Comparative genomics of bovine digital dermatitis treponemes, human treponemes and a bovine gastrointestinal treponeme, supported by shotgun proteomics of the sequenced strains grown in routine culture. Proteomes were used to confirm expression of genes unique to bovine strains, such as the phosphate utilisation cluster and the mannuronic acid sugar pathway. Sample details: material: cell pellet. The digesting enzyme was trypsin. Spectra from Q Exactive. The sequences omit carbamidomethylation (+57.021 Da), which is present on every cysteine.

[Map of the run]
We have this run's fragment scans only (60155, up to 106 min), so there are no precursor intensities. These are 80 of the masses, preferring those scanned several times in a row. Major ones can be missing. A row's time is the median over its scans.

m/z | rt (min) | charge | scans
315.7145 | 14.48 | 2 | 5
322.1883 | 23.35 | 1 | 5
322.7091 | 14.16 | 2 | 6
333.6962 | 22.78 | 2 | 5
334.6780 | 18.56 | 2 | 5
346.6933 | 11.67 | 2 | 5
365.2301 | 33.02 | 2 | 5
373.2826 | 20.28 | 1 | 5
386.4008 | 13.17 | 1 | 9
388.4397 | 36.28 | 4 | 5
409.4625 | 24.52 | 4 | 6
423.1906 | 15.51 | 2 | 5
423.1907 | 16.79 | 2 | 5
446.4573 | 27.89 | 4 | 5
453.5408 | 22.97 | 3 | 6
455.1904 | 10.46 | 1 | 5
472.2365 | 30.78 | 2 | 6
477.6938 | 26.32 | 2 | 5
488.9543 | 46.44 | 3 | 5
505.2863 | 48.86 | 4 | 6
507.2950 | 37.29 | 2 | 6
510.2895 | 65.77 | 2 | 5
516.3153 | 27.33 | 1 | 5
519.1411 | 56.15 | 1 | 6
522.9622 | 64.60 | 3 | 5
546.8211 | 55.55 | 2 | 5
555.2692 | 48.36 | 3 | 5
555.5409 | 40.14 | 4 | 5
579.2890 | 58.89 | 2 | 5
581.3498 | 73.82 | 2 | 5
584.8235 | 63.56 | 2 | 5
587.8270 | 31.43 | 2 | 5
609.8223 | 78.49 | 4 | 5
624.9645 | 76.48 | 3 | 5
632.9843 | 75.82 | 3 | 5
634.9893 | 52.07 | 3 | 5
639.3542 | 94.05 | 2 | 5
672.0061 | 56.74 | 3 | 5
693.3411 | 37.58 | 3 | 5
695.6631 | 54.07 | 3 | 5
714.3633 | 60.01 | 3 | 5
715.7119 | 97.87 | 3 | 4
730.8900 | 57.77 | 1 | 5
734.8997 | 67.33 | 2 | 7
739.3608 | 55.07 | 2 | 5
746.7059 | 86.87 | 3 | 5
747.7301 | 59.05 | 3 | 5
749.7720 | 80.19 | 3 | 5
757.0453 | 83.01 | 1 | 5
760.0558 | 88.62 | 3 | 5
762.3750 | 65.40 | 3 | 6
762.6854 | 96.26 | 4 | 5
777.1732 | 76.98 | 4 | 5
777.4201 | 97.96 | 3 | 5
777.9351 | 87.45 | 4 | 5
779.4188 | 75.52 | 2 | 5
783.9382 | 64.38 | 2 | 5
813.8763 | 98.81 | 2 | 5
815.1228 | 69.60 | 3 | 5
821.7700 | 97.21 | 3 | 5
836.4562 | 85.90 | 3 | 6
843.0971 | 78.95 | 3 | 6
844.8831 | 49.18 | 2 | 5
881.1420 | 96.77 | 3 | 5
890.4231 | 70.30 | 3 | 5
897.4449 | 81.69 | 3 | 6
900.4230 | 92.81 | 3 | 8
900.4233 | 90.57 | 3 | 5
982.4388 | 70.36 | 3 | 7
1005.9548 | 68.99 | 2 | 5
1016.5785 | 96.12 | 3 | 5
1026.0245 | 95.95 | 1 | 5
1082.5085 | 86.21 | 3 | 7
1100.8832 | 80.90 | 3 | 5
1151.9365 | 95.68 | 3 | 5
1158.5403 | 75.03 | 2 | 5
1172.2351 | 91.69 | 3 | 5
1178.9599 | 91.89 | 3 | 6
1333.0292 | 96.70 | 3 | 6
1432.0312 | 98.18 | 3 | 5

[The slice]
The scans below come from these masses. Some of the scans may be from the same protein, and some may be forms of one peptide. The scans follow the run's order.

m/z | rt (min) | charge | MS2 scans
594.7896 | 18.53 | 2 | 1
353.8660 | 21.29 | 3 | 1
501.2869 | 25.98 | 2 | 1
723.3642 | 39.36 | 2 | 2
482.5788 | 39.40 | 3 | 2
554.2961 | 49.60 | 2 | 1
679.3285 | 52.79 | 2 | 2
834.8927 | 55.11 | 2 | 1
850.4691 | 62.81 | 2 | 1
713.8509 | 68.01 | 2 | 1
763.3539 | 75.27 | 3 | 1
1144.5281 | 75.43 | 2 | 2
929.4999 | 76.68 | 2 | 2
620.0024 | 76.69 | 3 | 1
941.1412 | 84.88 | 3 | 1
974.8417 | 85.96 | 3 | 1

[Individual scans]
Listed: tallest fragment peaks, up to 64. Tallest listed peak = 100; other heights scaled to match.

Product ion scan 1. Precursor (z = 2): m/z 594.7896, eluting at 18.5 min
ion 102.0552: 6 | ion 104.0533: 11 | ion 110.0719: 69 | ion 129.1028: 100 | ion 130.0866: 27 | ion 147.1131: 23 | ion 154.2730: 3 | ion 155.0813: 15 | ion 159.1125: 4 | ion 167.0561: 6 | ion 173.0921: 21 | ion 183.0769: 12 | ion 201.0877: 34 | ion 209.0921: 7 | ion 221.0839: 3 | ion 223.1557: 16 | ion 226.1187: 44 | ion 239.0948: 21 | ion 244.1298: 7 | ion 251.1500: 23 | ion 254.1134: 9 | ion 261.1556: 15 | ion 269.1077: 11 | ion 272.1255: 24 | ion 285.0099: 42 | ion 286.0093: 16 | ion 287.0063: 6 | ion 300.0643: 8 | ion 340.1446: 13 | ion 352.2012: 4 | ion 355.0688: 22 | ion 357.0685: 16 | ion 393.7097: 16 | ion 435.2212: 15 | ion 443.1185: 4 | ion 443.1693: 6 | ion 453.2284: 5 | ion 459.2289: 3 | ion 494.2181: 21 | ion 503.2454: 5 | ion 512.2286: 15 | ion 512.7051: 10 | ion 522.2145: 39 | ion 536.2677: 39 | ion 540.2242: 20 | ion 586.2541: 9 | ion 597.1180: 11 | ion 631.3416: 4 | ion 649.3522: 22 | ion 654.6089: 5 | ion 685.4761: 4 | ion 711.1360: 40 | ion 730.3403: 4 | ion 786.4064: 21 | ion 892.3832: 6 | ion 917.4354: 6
Fragment annotation: y_1 at 147.1131, y_2 at 261.1556, y_4 at 435.2212, y_5 at 536.2677, y_6 at 649.3522, y_7 at 786.4064, y_7++ at 393.7097, y_8++ at 459.2289, b_2 at 201.0877, b_3 at 272.1255, b_5 at 540.2242, y_1-H2O at 129.1028, y_1-NH3 at 130.0866, y_6-H2O at 631.3416, b_2-H2O at 183.0769, b_3-H2O at 254.1134, b_5-H2O at 522.2145, a_1 at 102.0552, a_2 at 173.0921, a_3 at 244.1298, a_5 at 512.2286, int(HI-CO) at 223.1557, int(HI) at 251.1500, int(MH) at 269.1077, int(AMH) at 340.1446, int(HIT) at 352.2012, int(AMHI) at 453.2284, M immonium at 104.0533, H immonium at 110.0719
Possible sequences:
1. EAAMHITSSNK [0.99]

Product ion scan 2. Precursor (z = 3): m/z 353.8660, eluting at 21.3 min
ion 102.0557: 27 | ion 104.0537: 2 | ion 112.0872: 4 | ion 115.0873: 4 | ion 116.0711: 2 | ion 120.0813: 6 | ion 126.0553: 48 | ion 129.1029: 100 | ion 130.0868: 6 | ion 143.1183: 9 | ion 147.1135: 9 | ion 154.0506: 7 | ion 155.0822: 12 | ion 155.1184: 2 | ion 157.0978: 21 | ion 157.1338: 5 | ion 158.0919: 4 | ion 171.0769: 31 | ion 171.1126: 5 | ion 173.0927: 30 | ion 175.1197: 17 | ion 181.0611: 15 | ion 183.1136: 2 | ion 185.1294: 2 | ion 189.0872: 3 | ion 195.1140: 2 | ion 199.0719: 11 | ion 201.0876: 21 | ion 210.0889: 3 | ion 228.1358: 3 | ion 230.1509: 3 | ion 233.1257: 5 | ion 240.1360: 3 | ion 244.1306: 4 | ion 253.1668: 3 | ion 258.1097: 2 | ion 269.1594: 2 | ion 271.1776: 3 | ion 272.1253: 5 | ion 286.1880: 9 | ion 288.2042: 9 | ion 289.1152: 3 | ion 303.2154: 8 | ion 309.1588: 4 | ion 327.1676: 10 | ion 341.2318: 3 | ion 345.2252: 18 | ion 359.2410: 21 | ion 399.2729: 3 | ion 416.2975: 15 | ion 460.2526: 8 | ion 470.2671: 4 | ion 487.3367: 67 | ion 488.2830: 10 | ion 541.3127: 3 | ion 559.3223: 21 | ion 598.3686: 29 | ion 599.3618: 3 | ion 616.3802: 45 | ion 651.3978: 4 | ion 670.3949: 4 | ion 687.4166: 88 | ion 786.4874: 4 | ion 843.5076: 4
Fragment annotation: y_1 at 147.1135, y_2 at 303.2154, y_3 at 416.2975, y_4 at 487.3367, y_5 at 616.3802, y_6 at 687.4166, y_7 at 786.4874, y_8 at 843.5076, y_1-H2O at 129.1029, y_1-NH3 at 130.0868, y_2-NH3 at 286.1880, y_3-NH3 at 399.2729, y_5-H2O at 598.3686, y_6-NH3 at 670.3949, b_2-H2O at 199.0719, a_1 at 102.0557, a_2 at 189.0872, int(GVA) at 228.1358, int(SGV) at 244.1306, int(AEA) at 272.1253, int(AIR) at 341.2318, R-NH3 immonium at 112.0872
Possible sequences:
1. ESGVAEAIRK [0.99]

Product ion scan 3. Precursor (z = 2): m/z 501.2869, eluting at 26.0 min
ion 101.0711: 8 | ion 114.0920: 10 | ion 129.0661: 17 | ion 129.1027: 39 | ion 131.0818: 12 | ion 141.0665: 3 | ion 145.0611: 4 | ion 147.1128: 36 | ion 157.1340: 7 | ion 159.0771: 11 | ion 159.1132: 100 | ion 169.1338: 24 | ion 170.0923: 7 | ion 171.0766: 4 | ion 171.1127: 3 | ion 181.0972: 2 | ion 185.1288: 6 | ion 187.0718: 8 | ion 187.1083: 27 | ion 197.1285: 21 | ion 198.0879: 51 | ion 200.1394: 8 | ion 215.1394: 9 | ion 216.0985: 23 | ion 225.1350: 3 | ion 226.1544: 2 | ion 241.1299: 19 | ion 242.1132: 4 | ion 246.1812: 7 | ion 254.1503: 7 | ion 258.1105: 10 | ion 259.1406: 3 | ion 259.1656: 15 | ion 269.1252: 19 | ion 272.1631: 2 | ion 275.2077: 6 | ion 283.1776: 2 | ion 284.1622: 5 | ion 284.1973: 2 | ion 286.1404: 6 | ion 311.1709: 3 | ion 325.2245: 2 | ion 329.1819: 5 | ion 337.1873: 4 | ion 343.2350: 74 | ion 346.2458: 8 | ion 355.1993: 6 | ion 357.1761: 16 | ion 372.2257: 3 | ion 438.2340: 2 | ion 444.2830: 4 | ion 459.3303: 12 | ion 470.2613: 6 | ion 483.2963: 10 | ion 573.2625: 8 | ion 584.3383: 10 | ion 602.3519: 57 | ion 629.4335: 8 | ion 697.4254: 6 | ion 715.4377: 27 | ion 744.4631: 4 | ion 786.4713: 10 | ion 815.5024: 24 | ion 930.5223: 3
Fragment annotation: y_1 at 147.1128, y_2 at 246.1812, y_3 at 343.2350, y_4 at 444.2830, y_6 at 602.3519, y_7 at 715.4377, y_8 at 786.4713, y_10 at 930.5223, b_2 at 129.0661, b_3 at 216.0985, y_1-H2O at 129.1027, y_3-H2O at 325.2245, y_5-H2O at 483.2963, y_6-H2O at 584.3383, y_7-H2O at 697.4254, b_3-H2O at 198.0879, b_4-H2O at 269.1252, a_2 at 101.0711, int(SA-CO) at 131.0818, int(SA-H2O) at 141.0665, int(GS) at 145.0611, int(AL-CO) at 157.1340, int(SA) at 159.0771, int(PV-CO) at 169.1338, int(AL) at 185.1288, int(PV) at 197.1285, int(LT) at 215.1394, int(SAL-H2O) at 254.1503, int(SAL) at 272.1631, int(GSAL) at 329.1819, int(GTPV) at 355.1993, int(TGTP) at 357.1761
Possible sequences:
1. AGSALTGTPVK [0.99]
Likely interfering peptide: SVADAVIAKK [z=2] - b_2 at 187.1083, y_2 at 275.2077, y_3 at 346.2458, y_4 at 459.3303, y_6 at 629.4335, y_7 at 744.4631, y_8 at 815.5024

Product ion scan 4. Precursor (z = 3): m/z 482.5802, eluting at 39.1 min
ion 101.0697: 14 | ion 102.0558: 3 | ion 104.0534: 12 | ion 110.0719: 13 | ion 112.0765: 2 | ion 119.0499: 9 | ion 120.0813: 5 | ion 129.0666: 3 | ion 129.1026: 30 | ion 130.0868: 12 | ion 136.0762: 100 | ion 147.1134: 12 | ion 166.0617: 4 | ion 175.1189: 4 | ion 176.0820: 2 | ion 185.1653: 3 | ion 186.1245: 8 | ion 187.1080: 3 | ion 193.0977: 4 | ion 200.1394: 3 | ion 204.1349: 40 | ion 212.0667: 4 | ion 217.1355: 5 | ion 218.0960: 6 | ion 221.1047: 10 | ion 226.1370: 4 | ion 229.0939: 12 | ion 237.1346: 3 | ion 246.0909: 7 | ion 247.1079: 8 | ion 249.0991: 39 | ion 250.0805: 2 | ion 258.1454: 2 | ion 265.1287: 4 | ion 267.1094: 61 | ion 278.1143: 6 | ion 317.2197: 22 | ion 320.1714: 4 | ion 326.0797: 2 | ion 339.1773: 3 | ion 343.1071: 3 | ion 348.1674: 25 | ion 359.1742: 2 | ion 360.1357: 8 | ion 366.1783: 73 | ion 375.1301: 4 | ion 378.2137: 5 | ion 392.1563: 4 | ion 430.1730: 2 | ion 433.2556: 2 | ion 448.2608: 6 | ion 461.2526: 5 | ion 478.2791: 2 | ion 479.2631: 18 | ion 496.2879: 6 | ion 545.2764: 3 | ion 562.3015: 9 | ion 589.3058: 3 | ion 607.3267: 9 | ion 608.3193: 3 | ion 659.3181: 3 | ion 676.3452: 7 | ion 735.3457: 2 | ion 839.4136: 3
Fragment annotation: y_1 at 147.1134, y_2 at 204.1349, y_3 at 317.2197, y_4 at 448.2608, y_5 at 562.3015, y_6 at 676.3452, y_7 at 839.4136, b_2 at 267.1094, b_3 at 366.1783, b_4 at 479.2631, b_5 at 607.3267, y_1-H2O at 129.1026, y_1-NH3 at 130.0868, y_2-H2O at 186.1245, y_2-NH3 at 187.1080, y_5-NH3 at 545.2764, y_6-NH3 at 659.3181, b_2-H2O at 249.0991, b_3-H2O at 348.1674, b_4-H2O at 461.2526, b_5-H2O at 589.3058, a_1 at 102.0558, int(NM-CO) at 218.0960, int(NN) at 229.0939, int(HV) at 237.1346, int(NM) at 246.0909, int(YN) at 278.1143, int(NML) at 359.1742, int(NNM) at 360.1357, int(YNN) at 392.1563, int(HVLQ) at 478.2791, M immonium at 104.0534, H immonium at 110.0719, Y immonium at 136.0762
Possible sequences:
1. EHVLQYNNMLGK [0.99]

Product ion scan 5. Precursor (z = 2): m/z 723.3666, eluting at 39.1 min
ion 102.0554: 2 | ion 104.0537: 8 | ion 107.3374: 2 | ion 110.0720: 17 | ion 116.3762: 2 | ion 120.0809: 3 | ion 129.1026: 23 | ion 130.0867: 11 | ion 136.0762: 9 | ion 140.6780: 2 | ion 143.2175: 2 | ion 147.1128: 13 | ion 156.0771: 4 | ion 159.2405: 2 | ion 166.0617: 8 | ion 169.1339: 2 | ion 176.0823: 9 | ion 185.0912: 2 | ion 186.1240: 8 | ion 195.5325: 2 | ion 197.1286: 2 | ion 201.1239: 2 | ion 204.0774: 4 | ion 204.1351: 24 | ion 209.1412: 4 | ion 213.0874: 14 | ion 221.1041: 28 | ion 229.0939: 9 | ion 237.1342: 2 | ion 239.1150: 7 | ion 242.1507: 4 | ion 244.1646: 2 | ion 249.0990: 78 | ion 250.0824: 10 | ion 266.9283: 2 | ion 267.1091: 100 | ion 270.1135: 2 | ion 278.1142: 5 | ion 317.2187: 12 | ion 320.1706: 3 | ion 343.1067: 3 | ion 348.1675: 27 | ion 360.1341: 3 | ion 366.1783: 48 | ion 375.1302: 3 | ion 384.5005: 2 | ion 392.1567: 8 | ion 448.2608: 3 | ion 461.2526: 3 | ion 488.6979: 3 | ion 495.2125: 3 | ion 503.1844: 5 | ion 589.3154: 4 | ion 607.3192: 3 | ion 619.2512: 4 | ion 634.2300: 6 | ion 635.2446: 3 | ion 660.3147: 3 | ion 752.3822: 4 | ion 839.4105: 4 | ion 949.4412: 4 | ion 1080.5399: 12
Same neutral mass as scan 4, in a different charge state and at about the same time. The peaks in common include scan 4's b_2, b_3, b_5, y_1, y_2, y_3, y_4 and y_7.
Fragment annotation: y_1 at 147.1128, y_2 at 204.1351, y_3 at 317.2187, y_4 at 448.2608, y_7 at 839.4105, y_9 at 1080.5399, b_2 at 267.1091, b_3 at 366.1783, b_5 at 607.3192, y_1-H2O at 129.1026, y_1-NH3 at 130.0867, y_2-H2O at 186.1240, b_2-H2O at 249.0990, b_3-H2O at 348.1675, b_4-H2O at 461.2526, b_5-H2O at 589.3154, b_6-H2O at 752.3822, a_1 at 102.0554, a_2 at 239.1150, int(HV-CO) at 209.1412, int(NN) at 229.0939, int(HV) at 237.1342, int(LQ) at 242.1507, int(YN) at 278.1142, int(NNM) at 360.1341, int(YNN) at 392.1567, M immonium at 104.0537, H immonium at 110.0720, Y immonium at 136.0762
Possible sequences:
1. EHVLQYNNMLGK [0.99]

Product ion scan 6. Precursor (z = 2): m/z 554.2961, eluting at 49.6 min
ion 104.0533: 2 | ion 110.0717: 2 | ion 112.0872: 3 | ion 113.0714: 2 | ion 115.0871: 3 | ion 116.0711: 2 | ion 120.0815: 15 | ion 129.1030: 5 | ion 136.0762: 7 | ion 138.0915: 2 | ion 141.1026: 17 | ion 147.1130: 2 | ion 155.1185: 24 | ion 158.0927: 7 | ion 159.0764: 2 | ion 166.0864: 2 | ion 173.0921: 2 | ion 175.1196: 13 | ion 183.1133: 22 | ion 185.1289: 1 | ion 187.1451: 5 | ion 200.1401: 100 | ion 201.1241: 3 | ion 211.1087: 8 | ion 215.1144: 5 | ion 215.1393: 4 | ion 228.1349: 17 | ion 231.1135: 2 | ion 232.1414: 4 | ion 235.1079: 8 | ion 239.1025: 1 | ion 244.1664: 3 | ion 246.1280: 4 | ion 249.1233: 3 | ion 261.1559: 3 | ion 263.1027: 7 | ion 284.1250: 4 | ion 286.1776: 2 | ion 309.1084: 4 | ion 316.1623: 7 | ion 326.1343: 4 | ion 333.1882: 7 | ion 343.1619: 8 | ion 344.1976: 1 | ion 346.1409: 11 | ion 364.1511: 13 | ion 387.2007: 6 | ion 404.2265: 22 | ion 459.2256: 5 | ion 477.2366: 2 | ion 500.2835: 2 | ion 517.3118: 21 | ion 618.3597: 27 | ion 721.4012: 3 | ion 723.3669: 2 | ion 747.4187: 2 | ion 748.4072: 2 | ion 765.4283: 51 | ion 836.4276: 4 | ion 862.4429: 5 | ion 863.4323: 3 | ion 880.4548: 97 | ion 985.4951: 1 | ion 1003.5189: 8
Fragment annotation: y_1 at 175.1196, y_2 at 232.1414, y_3 at 333.1882, y_4 at 404.2265, y_5 at 517.3118, y_6 at 618.3597, y_7 at 765.4283, y_8 at 880.4548, b_2 at 228.1349, b_3 at 343.1619, y_1-NH3 at 158.0927, y_2-NH3 at 215.1144, y_3-NH3 at 316.1623, y_4-NH3 at 387.2007, y_5-NH3 at 500.2835, y_7-H2O at 747.4187, y_7-NH3 at 748.4072, y_8-H2O at 862.4429, y_8-NH3 at 863.4323, b_2-NH3 at 211.1087, b_3-NH3 at 326.1343, a_2 at 200.1401, int(TG) at 159.0764, int(AT) at 173.0921, int(IA) at 185.1289, int(TI-CO) at 187.1451, int(TI) at 215.1393, int(FT-H2O) at 231.1135, int(DF-CO) at 235.1079, int(FT) at 249.1233, int(DF) at 263.1027, int(TIA) at 286.1776, int(DFT-H2O) at 346.1409, int(DFT) at 364.1511, int(IDFT) at 477.2366, R-NH3 immonium at 112.0872, F immonium at 120.0815
Possible sequences:
1. NIDFTIATGR [0.99]

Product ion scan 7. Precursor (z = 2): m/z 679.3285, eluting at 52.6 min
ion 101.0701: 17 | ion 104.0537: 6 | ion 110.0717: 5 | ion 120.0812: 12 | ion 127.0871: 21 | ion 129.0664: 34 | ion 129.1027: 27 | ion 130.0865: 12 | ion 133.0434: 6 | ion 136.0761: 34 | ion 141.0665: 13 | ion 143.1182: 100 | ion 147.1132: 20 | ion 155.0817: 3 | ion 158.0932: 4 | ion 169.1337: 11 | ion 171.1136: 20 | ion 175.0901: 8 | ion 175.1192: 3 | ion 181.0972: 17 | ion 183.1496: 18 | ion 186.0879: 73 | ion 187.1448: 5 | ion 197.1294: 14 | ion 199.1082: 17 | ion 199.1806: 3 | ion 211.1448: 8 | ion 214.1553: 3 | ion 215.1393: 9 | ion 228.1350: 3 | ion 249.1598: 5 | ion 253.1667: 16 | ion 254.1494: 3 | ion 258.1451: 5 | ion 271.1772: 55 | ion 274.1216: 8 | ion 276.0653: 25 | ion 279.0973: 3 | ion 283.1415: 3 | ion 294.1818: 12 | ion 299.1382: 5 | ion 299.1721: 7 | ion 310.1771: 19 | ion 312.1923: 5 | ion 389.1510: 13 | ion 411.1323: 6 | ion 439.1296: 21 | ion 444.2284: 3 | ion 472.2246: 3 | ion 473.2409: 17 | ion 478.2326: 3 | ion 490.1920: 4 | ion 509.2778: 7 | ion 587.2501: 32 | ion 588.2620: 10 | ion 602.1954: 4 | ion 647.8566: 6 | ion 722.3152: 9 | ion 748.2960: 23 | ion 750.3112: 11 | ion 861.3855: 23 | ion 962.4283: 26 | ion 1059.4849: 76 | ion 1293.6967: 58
Fragment annotation: y_1 at 147.1132, y_2 at 310.1771, y_3 at 473.2409, y_4 at 588.2620, y_5 at 748.2960, y_6 at 861.3855, y_7 at 962.4283, y_8 at 1059.4849, b_2 at 129.0664, b_3 at 186.0879, b_4 at 299.1721, y_1-H2O at 129.1027, y_1-NH3 at 130.0865, a_2 at 101.0701, a_3 at 158.0932, a_4 at 271.1772, int(IPT-H2O) at 294.1818, int(IPT) at 312.1923, int(LCD) at 389.1510, int(CDY) at 439.1296, int(PTLC) at 472.2246, int(PTLCD) at 587.2501, int(CDYY) at 602.1954, int(PTLCDY) at 750.3112, C(cam) immonium at 133.0434, Y immonium at 136.0761
Possible sequences:
1. GAGIPTLCDYYK [0.99]

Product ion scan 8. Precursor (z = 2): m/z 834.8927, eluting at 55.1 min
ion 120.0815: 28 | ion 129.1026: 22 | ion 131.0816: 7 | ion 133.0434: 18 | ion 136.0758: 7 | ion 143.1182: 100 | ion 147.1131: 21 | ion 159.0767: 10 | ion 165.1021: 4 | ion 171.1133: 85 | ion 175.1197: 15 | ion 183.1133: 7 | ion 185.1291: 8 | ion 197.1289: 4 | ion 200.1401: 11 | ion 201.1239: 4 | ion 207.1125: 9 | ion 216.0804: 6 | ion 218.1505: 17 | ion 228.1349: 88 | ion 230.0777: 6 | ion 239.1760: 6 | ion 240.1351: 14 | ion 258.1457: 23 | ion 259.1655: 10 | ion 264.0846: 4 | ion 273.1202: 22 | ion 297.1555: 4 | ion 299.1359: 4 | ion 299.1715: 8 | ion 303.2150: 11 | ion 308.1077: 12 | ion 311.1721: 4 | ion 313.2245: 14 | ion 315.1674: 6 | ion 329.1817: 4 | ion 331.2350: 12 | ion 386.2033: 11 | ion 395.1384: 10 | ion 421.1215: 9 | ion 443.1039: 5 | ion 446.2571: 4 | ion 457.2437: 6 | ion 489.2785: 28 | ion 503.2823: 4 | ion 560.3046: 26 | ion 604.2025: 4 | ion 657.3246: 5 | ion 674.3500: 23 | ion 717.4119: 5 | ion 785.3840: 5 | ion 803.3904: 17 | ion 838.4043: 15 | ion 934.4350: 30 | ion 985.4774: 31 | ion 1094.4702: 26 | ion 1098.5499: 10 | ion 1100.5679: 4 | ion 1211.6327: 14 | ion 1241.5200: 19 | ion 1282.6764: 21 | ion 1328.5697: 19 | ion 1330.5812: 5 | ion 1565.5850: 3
Fragment annotation: y_1 at 147.1131, y_2 at 218.1505, y_3 at 331.2350, y_4 at 446.2571, y_5 at 503.2823, y_6 at 560.3046, y_7 at 674.3500, y_8 at 803.3904, y_9 at 934.4350, y_10 at 1094.4702, y_11 at 1241.5200, y_12 at 1328.5697, b_2 at 171.1133, b_3 at 228.1349, y_1-H2O at 129.1026, y_2-NH3 at 201.1239, y_3-H2O at 313.2245, y_7-NH3 at 657.3246, y_8-H2O at 785.3840, a_2 at 143.1182, a_3 at 200.1401, int(LA) at 185.1291, int(GGD) at 230.0777, int(GLS-H2O) at 240.1351, int(GLS) at 258.1457, int(FC) at 308.1077, int(SFC) at 395.1384, int(CME) at 421.1215, F immonium at 120.0815, C(cam) immonium at 133.0434
Possible sequences:
1. AVGLSFCMENGGDLAK [0.99]
Likely interfering peptide: SANIALIFYADGEKR [z=2] - b_2 at 159.0767, y_1 at 175.1197, b_3 at 273.1202, y_2 at 303.2150, b_4 at 386.2033, b_5 at 457.2437, y_4 at 489.2785, y_7 at 838.4043, y_8 at 985.4774, y_11 at 1282.6764

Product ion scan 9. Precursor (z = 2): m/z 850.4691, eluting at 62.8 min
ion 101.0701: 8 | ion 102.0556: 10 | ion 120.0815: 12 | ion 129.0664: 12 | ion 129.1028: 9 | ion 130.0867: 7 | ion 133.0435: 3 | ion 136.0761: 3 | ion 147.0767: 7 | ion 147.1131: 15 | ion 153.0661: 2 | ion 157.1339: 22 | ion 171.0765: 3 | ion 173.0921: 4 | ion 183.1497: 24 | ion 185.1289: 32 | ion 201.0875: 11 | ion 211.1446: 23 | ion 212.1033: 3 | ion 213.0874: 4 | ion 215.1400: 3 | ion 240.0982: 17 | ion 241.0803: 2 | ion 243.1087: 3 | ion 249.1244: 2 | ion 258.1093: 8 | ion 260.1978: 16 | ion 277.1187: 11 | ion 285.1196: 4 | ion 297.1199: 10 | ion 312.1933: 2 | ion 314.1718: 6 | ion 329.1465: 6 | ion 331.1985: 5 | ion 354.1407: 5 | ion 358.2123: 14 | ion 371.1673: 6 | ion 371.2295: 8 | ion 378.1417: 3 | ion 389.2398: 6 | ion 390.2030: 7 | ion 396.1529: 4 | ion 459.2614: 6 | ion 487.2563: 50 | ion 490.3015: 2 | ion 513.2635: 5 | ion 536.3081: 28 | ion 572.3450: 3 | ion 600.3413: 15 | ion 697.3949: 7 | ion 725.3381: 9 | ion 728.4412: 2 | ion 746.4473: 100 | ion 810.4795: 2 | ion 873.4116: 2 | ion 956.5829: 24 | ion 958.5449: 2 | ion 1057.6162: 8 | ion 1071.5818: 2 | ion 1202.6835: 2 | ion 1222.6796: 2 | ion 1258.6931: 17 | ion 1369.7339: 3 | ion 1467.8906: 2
Fragment annotation: y_1 at 147.1131, y_2 at 260.1978, y_3 at 389.2398, y_4 at 536.3081, y_6 at 746.4473, y_8 at 956.5829, b_2 at 185.1289, b_3 at 314.1718, y_1-H2O at 129.1028, y_1-NH3 at 130.0867, y_3-H2O at 371.2295, y_6-H2O at 728.4412, y_13-NH3 at 1369.7339, a_2 at 157.1339, int(AE-CO) at 173.0921, int(PI-CO) at 183.1497, int(AE) at 201.0875, int(PI) at 211.1446, int(EQ-H2O) at 240.0982, int(QGG) at 243.1087, int(FE-CO) at 249.1244, int(EQ) at 258.1093, int(FE) at 277.1187, int(TPI) at 312.1933, int(AEQ) at 329.1465, int(PIF) at 358.2123, int(IFE) at 390.2030, int(PIFE) at 487.2563, int(PIFEI) at 600.3413, int(PIPIFE) at 697.3949, Q immonium at 101.0701, E immonium at 102.0556, F immonium at 120.0815
Possible sequences:
1. LAEQGGSTPIPIFEIK [0.99]

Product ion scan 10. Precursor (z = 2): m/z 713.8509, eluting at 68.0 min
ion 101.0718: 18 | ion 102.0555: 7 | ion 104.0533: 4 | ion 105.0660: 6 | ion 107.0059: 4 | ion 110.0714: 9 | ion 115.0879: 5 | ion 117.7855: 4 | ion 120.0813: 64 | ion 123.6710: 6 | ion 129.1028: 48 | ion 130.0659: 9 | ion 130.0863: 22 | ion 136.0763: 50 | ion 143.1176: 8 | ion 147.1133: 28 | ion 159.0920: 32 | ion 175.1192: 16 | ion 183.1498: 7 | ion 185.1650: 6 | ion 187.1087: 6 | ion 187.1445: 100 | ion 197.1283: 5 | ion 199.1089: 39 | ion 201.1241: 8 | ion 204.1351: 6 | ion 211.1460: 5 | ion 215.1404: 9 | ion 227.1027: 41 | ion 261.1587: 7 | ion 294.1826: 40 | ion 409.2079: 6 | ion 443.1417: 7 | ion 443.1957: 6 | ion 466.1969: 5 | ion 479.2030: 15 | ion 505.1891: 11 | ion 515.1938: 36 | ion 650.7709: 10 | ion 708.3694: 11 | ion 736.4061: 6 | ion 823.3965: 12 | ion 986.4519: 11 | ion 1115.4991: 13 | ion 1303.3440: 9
Fragment annotation: y_1 at 147.1133, y_2 at 294.1826, y_3 at 409.2079, y_5 at 708.3694, y_6 at 823.3965, y_7 at 986.4519, y_8 at 1115.4991, b_2 at 215.1404, y_1-H2O at 129.1028, y_1-NH3 at 130.0863, b_2-H2O at 197.1283, a_2 at 187.1445, int(LP-CO) at 183.1498, int(PE-CO) at 199.1089, int(LP) at 211.1460, int(PE) at 227.1027, int(PEYD) at 505.1891, E immonium at 102.0555, F immonium at 120.0813, Y immonium at 136.0763, W immonium at 159.0920
Possible sequences:
1. TLPEYDLWDFK [0.99]

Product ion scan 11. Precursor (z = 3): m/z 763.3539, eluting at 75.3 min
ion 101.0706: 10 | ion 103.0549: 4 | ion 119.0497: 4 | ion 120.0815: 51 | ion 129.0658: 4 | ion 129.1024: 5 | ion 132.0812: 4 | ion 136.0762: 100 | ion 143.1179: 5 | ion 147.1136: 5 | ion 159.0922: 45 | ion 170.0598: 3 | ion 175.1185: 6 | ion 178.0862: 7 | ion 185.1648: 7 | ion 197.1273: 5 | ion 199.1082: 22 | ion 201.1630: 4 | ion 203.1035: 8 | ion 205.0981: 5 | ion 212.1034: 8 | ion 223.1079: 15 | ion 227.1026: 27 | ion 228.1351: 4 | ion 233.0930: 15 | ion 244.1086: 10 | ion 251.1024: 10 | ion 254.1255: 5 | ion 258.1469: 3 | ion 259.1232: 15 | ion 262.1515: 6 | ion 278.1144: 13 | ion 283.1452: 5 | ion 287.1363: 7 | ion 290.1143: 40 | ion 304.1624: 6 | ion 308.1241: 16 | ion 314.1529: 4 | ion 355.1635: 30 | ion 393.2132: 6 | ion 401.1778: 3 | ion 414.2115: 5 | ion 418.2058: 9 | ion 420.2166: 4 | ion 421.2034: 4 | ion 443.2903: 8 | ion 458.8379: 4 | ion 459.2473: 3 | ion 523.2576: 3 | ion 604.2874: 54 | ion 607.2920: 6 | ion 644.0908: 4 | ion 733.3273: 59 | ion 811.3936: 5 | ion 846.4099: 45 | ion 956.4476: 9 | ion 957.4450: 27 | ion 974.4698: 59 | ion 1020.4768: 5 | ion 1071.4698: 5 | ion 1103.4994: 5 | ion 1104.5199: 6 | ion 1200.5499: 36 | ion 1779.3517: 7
Fragment annotation: y_2 at 304.1624, y_3 at 418.2058, y_4 at 604.2874, y_5 at 733.3273, y_6 at 846.4099, y_7 at 974.4698, y_8 at 1103.4994, y_9 at 1200.5499, b_2 at 251.1024, b_3 at 308.1241, b_4 at 421.2034, b_5 at 607.2920, y_2-NH3 at 287.1363, y_3-NH3 at 401.1778, y_7-NH3 at 957.4450, b_2-H2O at 233.0930, b_3-H2O at 290.1143, b_9-NH3 at 1071.4698, a_2 at 223.1079, a_4 at 393.2132, int(PE-CO) at 199.1082, int(GF) at 205.0981, int(NP) at 212.1034, int(PE) at 227.1026, int(WG) at 244.1086, int(SGL) at 258.1469, int(YN) at 278.1144, int(PEQ) at 355.1635, int(GLWG) at 414.2115, Q immonium at 101.0706, F immonium at 120.0815, Y immonium at 136.0762, W immonium at 159.0922
Possible sequences:
1. YSGLWGFYNPEQLEWNRE [0.99]

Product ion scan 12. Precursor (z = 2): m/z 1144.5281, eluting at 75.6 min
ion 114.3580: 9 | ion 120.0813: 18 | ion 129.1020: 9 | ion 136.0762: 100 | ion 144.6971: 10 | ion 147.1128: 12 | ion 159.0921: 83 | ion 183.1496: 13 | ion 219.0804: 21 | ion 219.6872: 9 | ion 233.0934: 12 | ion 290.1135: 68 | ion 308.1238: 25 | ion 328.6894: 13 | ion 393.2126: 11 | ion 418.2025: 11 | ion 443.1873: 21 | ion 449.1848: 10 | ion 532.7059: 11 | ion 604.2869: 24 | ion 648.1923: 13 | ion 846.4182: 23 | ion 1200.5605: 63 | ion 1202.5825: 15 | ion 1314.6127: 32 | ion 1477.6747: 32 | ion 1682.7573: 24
The same neutral mass as scan 11, at another charge and at about the same time. The peaks in common include that scan's b_3, y_3, y_4, y_6 and y_9.
Fragment annotation: y_3 at 418.2025, y_4 at 604.2869, y_6 at 846.4182, y_9 at 1200.5605, y_10 at 1314.6127, y_11 at 1477.6747, b_3 at 308.1238, b_2-H2O at 233.0934, b_3-H2O at 290.1135, F immonium at 120.0813, Y immonium at 136.0762, W immonium at 159.0921
Possible sequences:
1. YSGLWGFYNPEQLEWNRE [0.90]

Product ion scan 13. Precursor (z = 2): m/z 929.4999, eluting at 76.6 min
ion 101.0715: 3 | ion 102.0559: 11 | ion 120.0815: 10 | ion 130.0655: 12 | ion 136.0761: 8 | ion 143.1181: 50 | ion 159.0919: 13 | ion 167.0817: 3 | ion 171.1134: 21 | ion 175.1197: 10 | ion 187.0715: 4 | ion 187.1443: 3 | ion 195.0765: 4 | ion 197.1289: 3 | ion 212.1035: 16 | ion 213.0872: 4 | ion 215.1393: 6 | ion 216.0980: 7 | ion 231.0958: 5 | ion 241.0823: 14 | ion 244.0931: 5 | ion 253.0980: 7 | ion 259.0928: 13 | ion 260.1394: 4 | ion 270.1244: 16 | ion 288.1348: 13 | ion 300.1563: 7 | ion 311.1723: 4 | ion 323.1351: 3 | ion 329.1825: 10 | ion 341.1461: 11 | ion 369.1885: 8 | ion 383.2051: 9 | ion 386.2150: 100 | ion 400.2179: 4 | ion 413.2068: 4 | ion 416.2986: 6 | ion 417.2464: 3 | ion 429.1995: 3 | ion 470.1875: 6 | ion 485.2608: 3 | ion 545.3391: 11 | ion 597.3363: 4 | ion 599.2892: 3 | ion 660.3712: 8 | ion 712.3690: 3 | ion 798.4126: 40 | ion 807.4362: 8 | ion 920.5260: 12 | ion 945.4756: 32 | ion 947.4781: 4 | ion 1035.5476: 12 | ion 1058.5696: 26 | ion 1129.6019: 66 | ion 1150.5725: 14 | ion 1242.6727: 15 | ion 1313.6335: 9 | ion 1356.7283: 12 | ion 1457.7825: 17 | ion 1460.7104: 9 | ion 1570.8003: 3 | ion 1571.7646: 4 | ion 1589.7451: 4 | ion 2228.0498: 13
Fragment annotation: y_1 at 175.1197, y_3 at 386.2150, y_7 at 798.4126, y_8 at 945.4756, y_9 at 1058.5696, y_10 at 1129.6019, y_11 at 1242.6727, y_12 at 1356.7283, y_13 at 1457.7825, b_2 at 288.1348, y_3-NH3 at 369.1885, b_2-H2O at 270.1244, b_3-H2O at 383.2051, b_5-NH3 at 599.2892, b_6-NH3 at 712.3690, a_2 at 260.1394, int(TI-CO) at 187.1443, int(TI-H2O) at 197.1289, int(PN) at 212.1035, int(DP) at 213.0872, int(TI) at 215.1393, int(TN) at 216.0980, int(ITN-H2O) at 311.1723, int(ITN) at 329.1825, int(TNIA) at 400.2179, int(PISD) at 413.2068, F immonium at 120.0815, W immonium at 159.0919
Possible sequences:
1. WTITNIAIFPISDPNR [0.99]
Likely interfering peptide: GIEEEPNEEGLQFYDDLFDELRK [z=3] - b_2 at 171.1134, b_3 at 300.1563, y_3 at 416.2986, b_4 at 429.1995, y_4 at 545.3391, y_5 at 660.3712, y_6 at 807.4362, y_7 at 920.5260, y_8 at 1035.5476, y_9 at 1150.5725, y_10 at 1313.6335, y_11 at 1460.7104, y_18 at 2228.0498

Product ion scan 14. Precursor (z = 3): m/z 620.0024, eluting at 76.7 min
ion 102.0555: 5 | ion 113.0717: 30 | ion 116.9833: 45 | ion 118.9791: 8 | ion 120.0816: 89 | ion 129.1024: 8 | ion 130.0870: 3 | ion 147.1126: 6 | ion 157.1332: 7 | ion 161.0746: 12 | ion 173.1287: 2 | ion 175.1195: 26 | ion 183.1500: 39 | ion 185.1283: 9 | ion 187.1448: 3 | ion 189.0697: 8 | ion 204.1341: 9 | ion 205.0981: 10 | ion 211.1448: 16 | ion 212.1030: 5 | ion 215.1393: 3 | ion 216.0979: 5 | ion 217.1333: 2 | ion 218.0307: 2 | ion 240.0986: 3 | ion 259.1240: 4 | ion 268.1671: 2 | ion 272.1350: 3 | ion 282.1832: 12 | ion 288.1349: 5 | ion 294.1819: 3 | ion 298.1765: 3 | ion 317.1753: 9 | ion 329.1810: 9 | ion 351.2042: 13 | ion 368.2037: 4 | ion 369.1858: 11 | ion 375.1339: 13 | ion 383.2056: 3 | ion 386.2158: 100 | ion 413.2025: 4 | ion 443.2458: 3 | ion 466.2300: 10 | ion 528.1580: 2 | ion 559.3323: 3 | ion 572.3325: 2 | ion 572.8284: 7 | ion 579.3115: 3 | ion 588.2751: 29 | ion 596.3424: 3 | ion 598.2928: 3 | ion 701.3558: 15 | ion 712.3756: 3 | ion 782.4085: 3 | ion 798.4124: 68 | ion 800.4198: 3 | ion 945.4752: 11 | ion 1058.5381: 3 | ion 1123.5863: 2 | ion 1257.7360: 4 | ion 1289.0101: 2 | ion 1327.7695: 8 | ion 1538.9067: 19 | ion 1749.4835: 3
The same neutral mass as scan 13, in a different charge state and at about the same time. The peaks in common include that scan's b_2, y_1, y_3, y_7 and y_8.
Fragment annotation: y_1 at 175.1195, y_3 at 386.2158, y_5 at 588.2751, y_6 at 701.3558, y_7 at 798.4124, y_8 at 945.4752, b_2 at 288.1349, y_2-NH3 at 272.1350, y_3-H2O at 368.2037, y_3-NH3 at 369.1858, b_3-H2O at 383.2056, int(IA-CO) at 157.1332, int(PI-CO) at 183.1500, int(IA) at 185.1283, int(TI-CO) at 187.1448, int(PI) at 211.1448, int(PN) at 212.1030, int(TI) at 215.1393, int(TN) at 216.0979, int(PIS) at 298.1765, int(ITN) at 329.1810, int(PISD) at 413.2025, F immonium at 120.0816
Possible sequences:
1. WTITNIAIFPISDPNR [0.99]

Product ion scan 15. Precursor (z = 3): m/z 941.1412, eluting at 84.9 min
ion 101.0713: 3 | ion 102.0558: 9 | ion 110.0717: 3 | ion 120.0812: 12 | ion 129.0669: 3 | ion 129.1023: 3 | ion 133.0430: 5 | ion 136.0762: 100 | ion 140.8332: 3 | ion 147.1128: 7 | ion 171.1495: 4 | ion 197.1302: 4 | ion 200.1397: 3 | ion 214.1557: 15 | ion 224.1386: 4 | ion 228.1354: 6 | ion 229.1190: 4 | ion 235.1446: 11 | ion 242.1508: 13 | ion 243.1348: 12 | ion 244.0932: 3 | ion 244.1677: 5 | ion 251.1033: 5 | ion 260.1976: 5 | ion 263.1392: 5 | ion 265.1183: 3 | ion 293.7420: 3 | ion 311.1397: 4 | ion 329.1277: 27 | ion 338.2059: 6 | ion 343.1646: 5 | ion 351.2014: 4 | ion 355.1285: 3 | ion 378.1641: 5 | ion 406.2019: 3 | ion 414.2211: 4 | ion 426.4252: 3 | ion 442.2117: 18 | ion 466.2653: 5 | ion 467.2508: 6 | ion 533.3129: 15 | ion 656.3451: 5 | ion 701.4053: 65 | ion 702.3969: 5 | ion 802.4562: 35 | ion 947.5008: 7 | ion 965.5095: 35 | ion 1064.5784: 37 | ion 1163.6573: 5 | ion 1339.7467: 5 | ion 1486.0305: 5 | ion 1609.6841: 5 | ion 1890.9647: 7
Fragment annotation: y_1 at 147.1128, y_2 at 260.1976, y_4 at 533.3129, y_6 at 701.4053, y_6++ at 351.2014, y_7 at 802.4562, y_8 at 965.5095, y_9 at 1064.5784, y_10 at 1163.6573, b_2 at 242.1508, y_1-H2O at 129.1023, y_8-H2O at 947.5008, b_2-H2O at 224.1386, b_3-NH3 at 338.2059, b_4-H2O at 466.2653, b_4-NH3 at 467.2508, a_1 at 101.0713, a_2 at 214.1557, int(NL-CO) at 200.1397, int(NL) at 228.1354, int(LD) at 229.1190, int(YV-CO) at 235.1446, int(LE) at 243.1348, int(EN) at 244.0932, int(YV) at 263.1392, int(YT) at 265.1183, int(YF) at 311.1397, int(PAC) at 329.1277, int(NLD) at 343.1646, int(FTE) at 378.1641, int(PACL) at 442.2117, E immonium at 102.0558, F immonium at 120.0812, C(cam) immonium at 133.0430, Y immonium at 136.0762
Possible sequences:
1. QLLEYFTEENLDYVVYTPACLLK [0.90]

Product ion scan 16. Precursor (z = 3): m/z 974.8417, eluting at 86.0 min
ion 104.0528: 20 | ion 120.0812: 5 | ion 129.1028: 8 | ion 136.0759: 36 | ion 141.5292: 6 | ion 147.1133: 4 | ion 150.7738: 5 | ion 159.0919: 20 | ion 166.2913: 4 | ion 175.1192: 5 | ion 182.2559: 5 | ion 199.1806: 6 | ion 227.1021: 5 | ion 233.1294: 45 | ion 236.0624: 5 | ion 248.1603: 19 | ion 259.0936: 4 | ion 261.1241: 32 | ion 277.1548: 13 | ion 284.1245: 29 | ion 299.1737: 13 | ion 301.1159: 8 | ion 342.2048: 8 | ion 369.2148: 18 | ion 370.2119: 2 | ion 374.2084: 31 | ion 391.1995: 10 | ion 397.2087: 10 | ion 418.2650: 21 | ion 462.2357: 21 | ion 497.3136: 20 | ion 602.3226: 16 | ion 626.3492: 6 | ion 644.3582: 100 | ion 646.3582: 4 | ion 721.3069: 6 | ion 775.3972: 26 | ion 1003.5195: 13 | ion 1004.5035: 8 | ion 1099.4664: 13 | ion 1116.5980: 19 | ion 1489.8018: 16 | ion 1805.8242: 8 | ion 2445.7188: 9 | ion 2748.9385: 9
Fragment annotation: y_1 at 147.1133, y_2 at 248.1603, y_4 at 418.2650, y_6 at 644.3582, y_7 at 775.3972, y_9 at 1003.5195, y_10 at 1116.5980, y_13 at 1489.8018, b_2 at 277.1548, b_3 at 391.1995, b_4 at 462.2357, b_6 at 646.3582, y_1-H2O at 129.1028, y_6-H2O at 626.3492, int(PE) at 227.1021, int(PY-CO) at 233.1294, int(PY) at 261.1241, int(PEG) at 284.1245, int(INA) at 299.1737, int(NGE) at 301.1159, int(LLD) at 342.2048, int(NAIA) at 370.2119, int(PYL) at 374.2084, int(PEGI) at 397.2087, int(PYLLD) at 602.3226, M immonium at 104.0528, Y immonium at 136.0759
Possible sequences:
1. YINAIAGVNGELSMPYLLDIMPEGITK [0.90]

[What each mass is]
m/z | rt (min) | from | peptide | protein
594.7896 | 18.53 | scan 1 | EAAMHITSSNK | Cof-like hydrolase (A0A0B7GVP6)
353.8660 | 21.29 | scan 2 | ESGVAEAIRK | Cof-like hydrolase (A0A0B7GVP6)
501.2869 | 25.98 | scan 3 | AGSALTGTPVK | Uncharacterized protein (A0AAE6IWP5)
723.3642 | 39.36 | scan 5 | EHVLQYNNMLGK | Uncharacterized protein (A0AAE6IWP5)
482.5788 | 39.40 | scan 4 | EHVLQYNNMLGK | Uncharacterized protein (A0AAE6IWP5)
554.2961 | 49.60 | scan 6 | NIDFTIATGR | Cof-like hydrolase (A0A0B7GVP6)
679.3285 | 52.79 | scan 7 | GAGIPTLCDYYK | Cof-like hydrolase (A0A0B7GVP6)
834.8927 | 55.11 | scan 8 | AVGLSFCMENGGDLAK | Cof-like hydrolase (A0A0B7GVP6)
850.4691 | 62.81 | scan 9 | LAEQGGSTPIPIFEIK | Cof-like hydrolase (A0A0B7GVP6)
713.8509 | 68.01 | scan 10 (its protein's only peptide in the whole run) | TLPEYDLWDFK | Uncharacterized protein (A0AAE6IRI0) (rests on one peptide)
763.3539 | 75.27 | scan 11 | YSGLWGFYNPEQLEWNRE | Uncharacterized protein (A0AAE6IWP5)
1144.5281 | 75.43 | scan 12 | YSGLWGFYNPEQLEWNRE | Uncharacterized protein (A0AAE6IWP5)
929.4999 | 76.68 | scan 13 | WTITNIAIFPISDPNR | Uncharacterized protein (A0AAE6IWP5)
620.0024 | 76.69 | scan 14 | WTITNIAIFPISDPNR | Uncharacterized protein (A0AAE6IWP5)
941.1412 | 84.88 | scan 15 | QLLEYFTEENLDYVVYTPACLLK | Cof-like hydrolase (A0A0B7GVP6)
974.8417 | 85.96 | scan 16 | YINAIAGVNGELSMPYLLDIMPEGITK | Cof-like hydrolase (A0A0B7GVP6)

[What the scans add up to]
- Scans 1, 2, 6, 7, 8, 9, 15 and 16: 8 peptides of Cof-like hydrolase (FUT82_11570, A0A0B7GVP6, Treponema phagedenis). These scans cover residues 39-48, 93-115, 131-146, 176-214 and 235-271 of its 274 residues.
- Scans 3, 4, 5, 11, 12, 13 and 14: 4 peptides of Uncharacterized protein (FUT82_16345, A0AAE6IWP5, Treponema phagedenis). These scans cover residues 175-185, 277-304 and 318-335 of its 335 residues.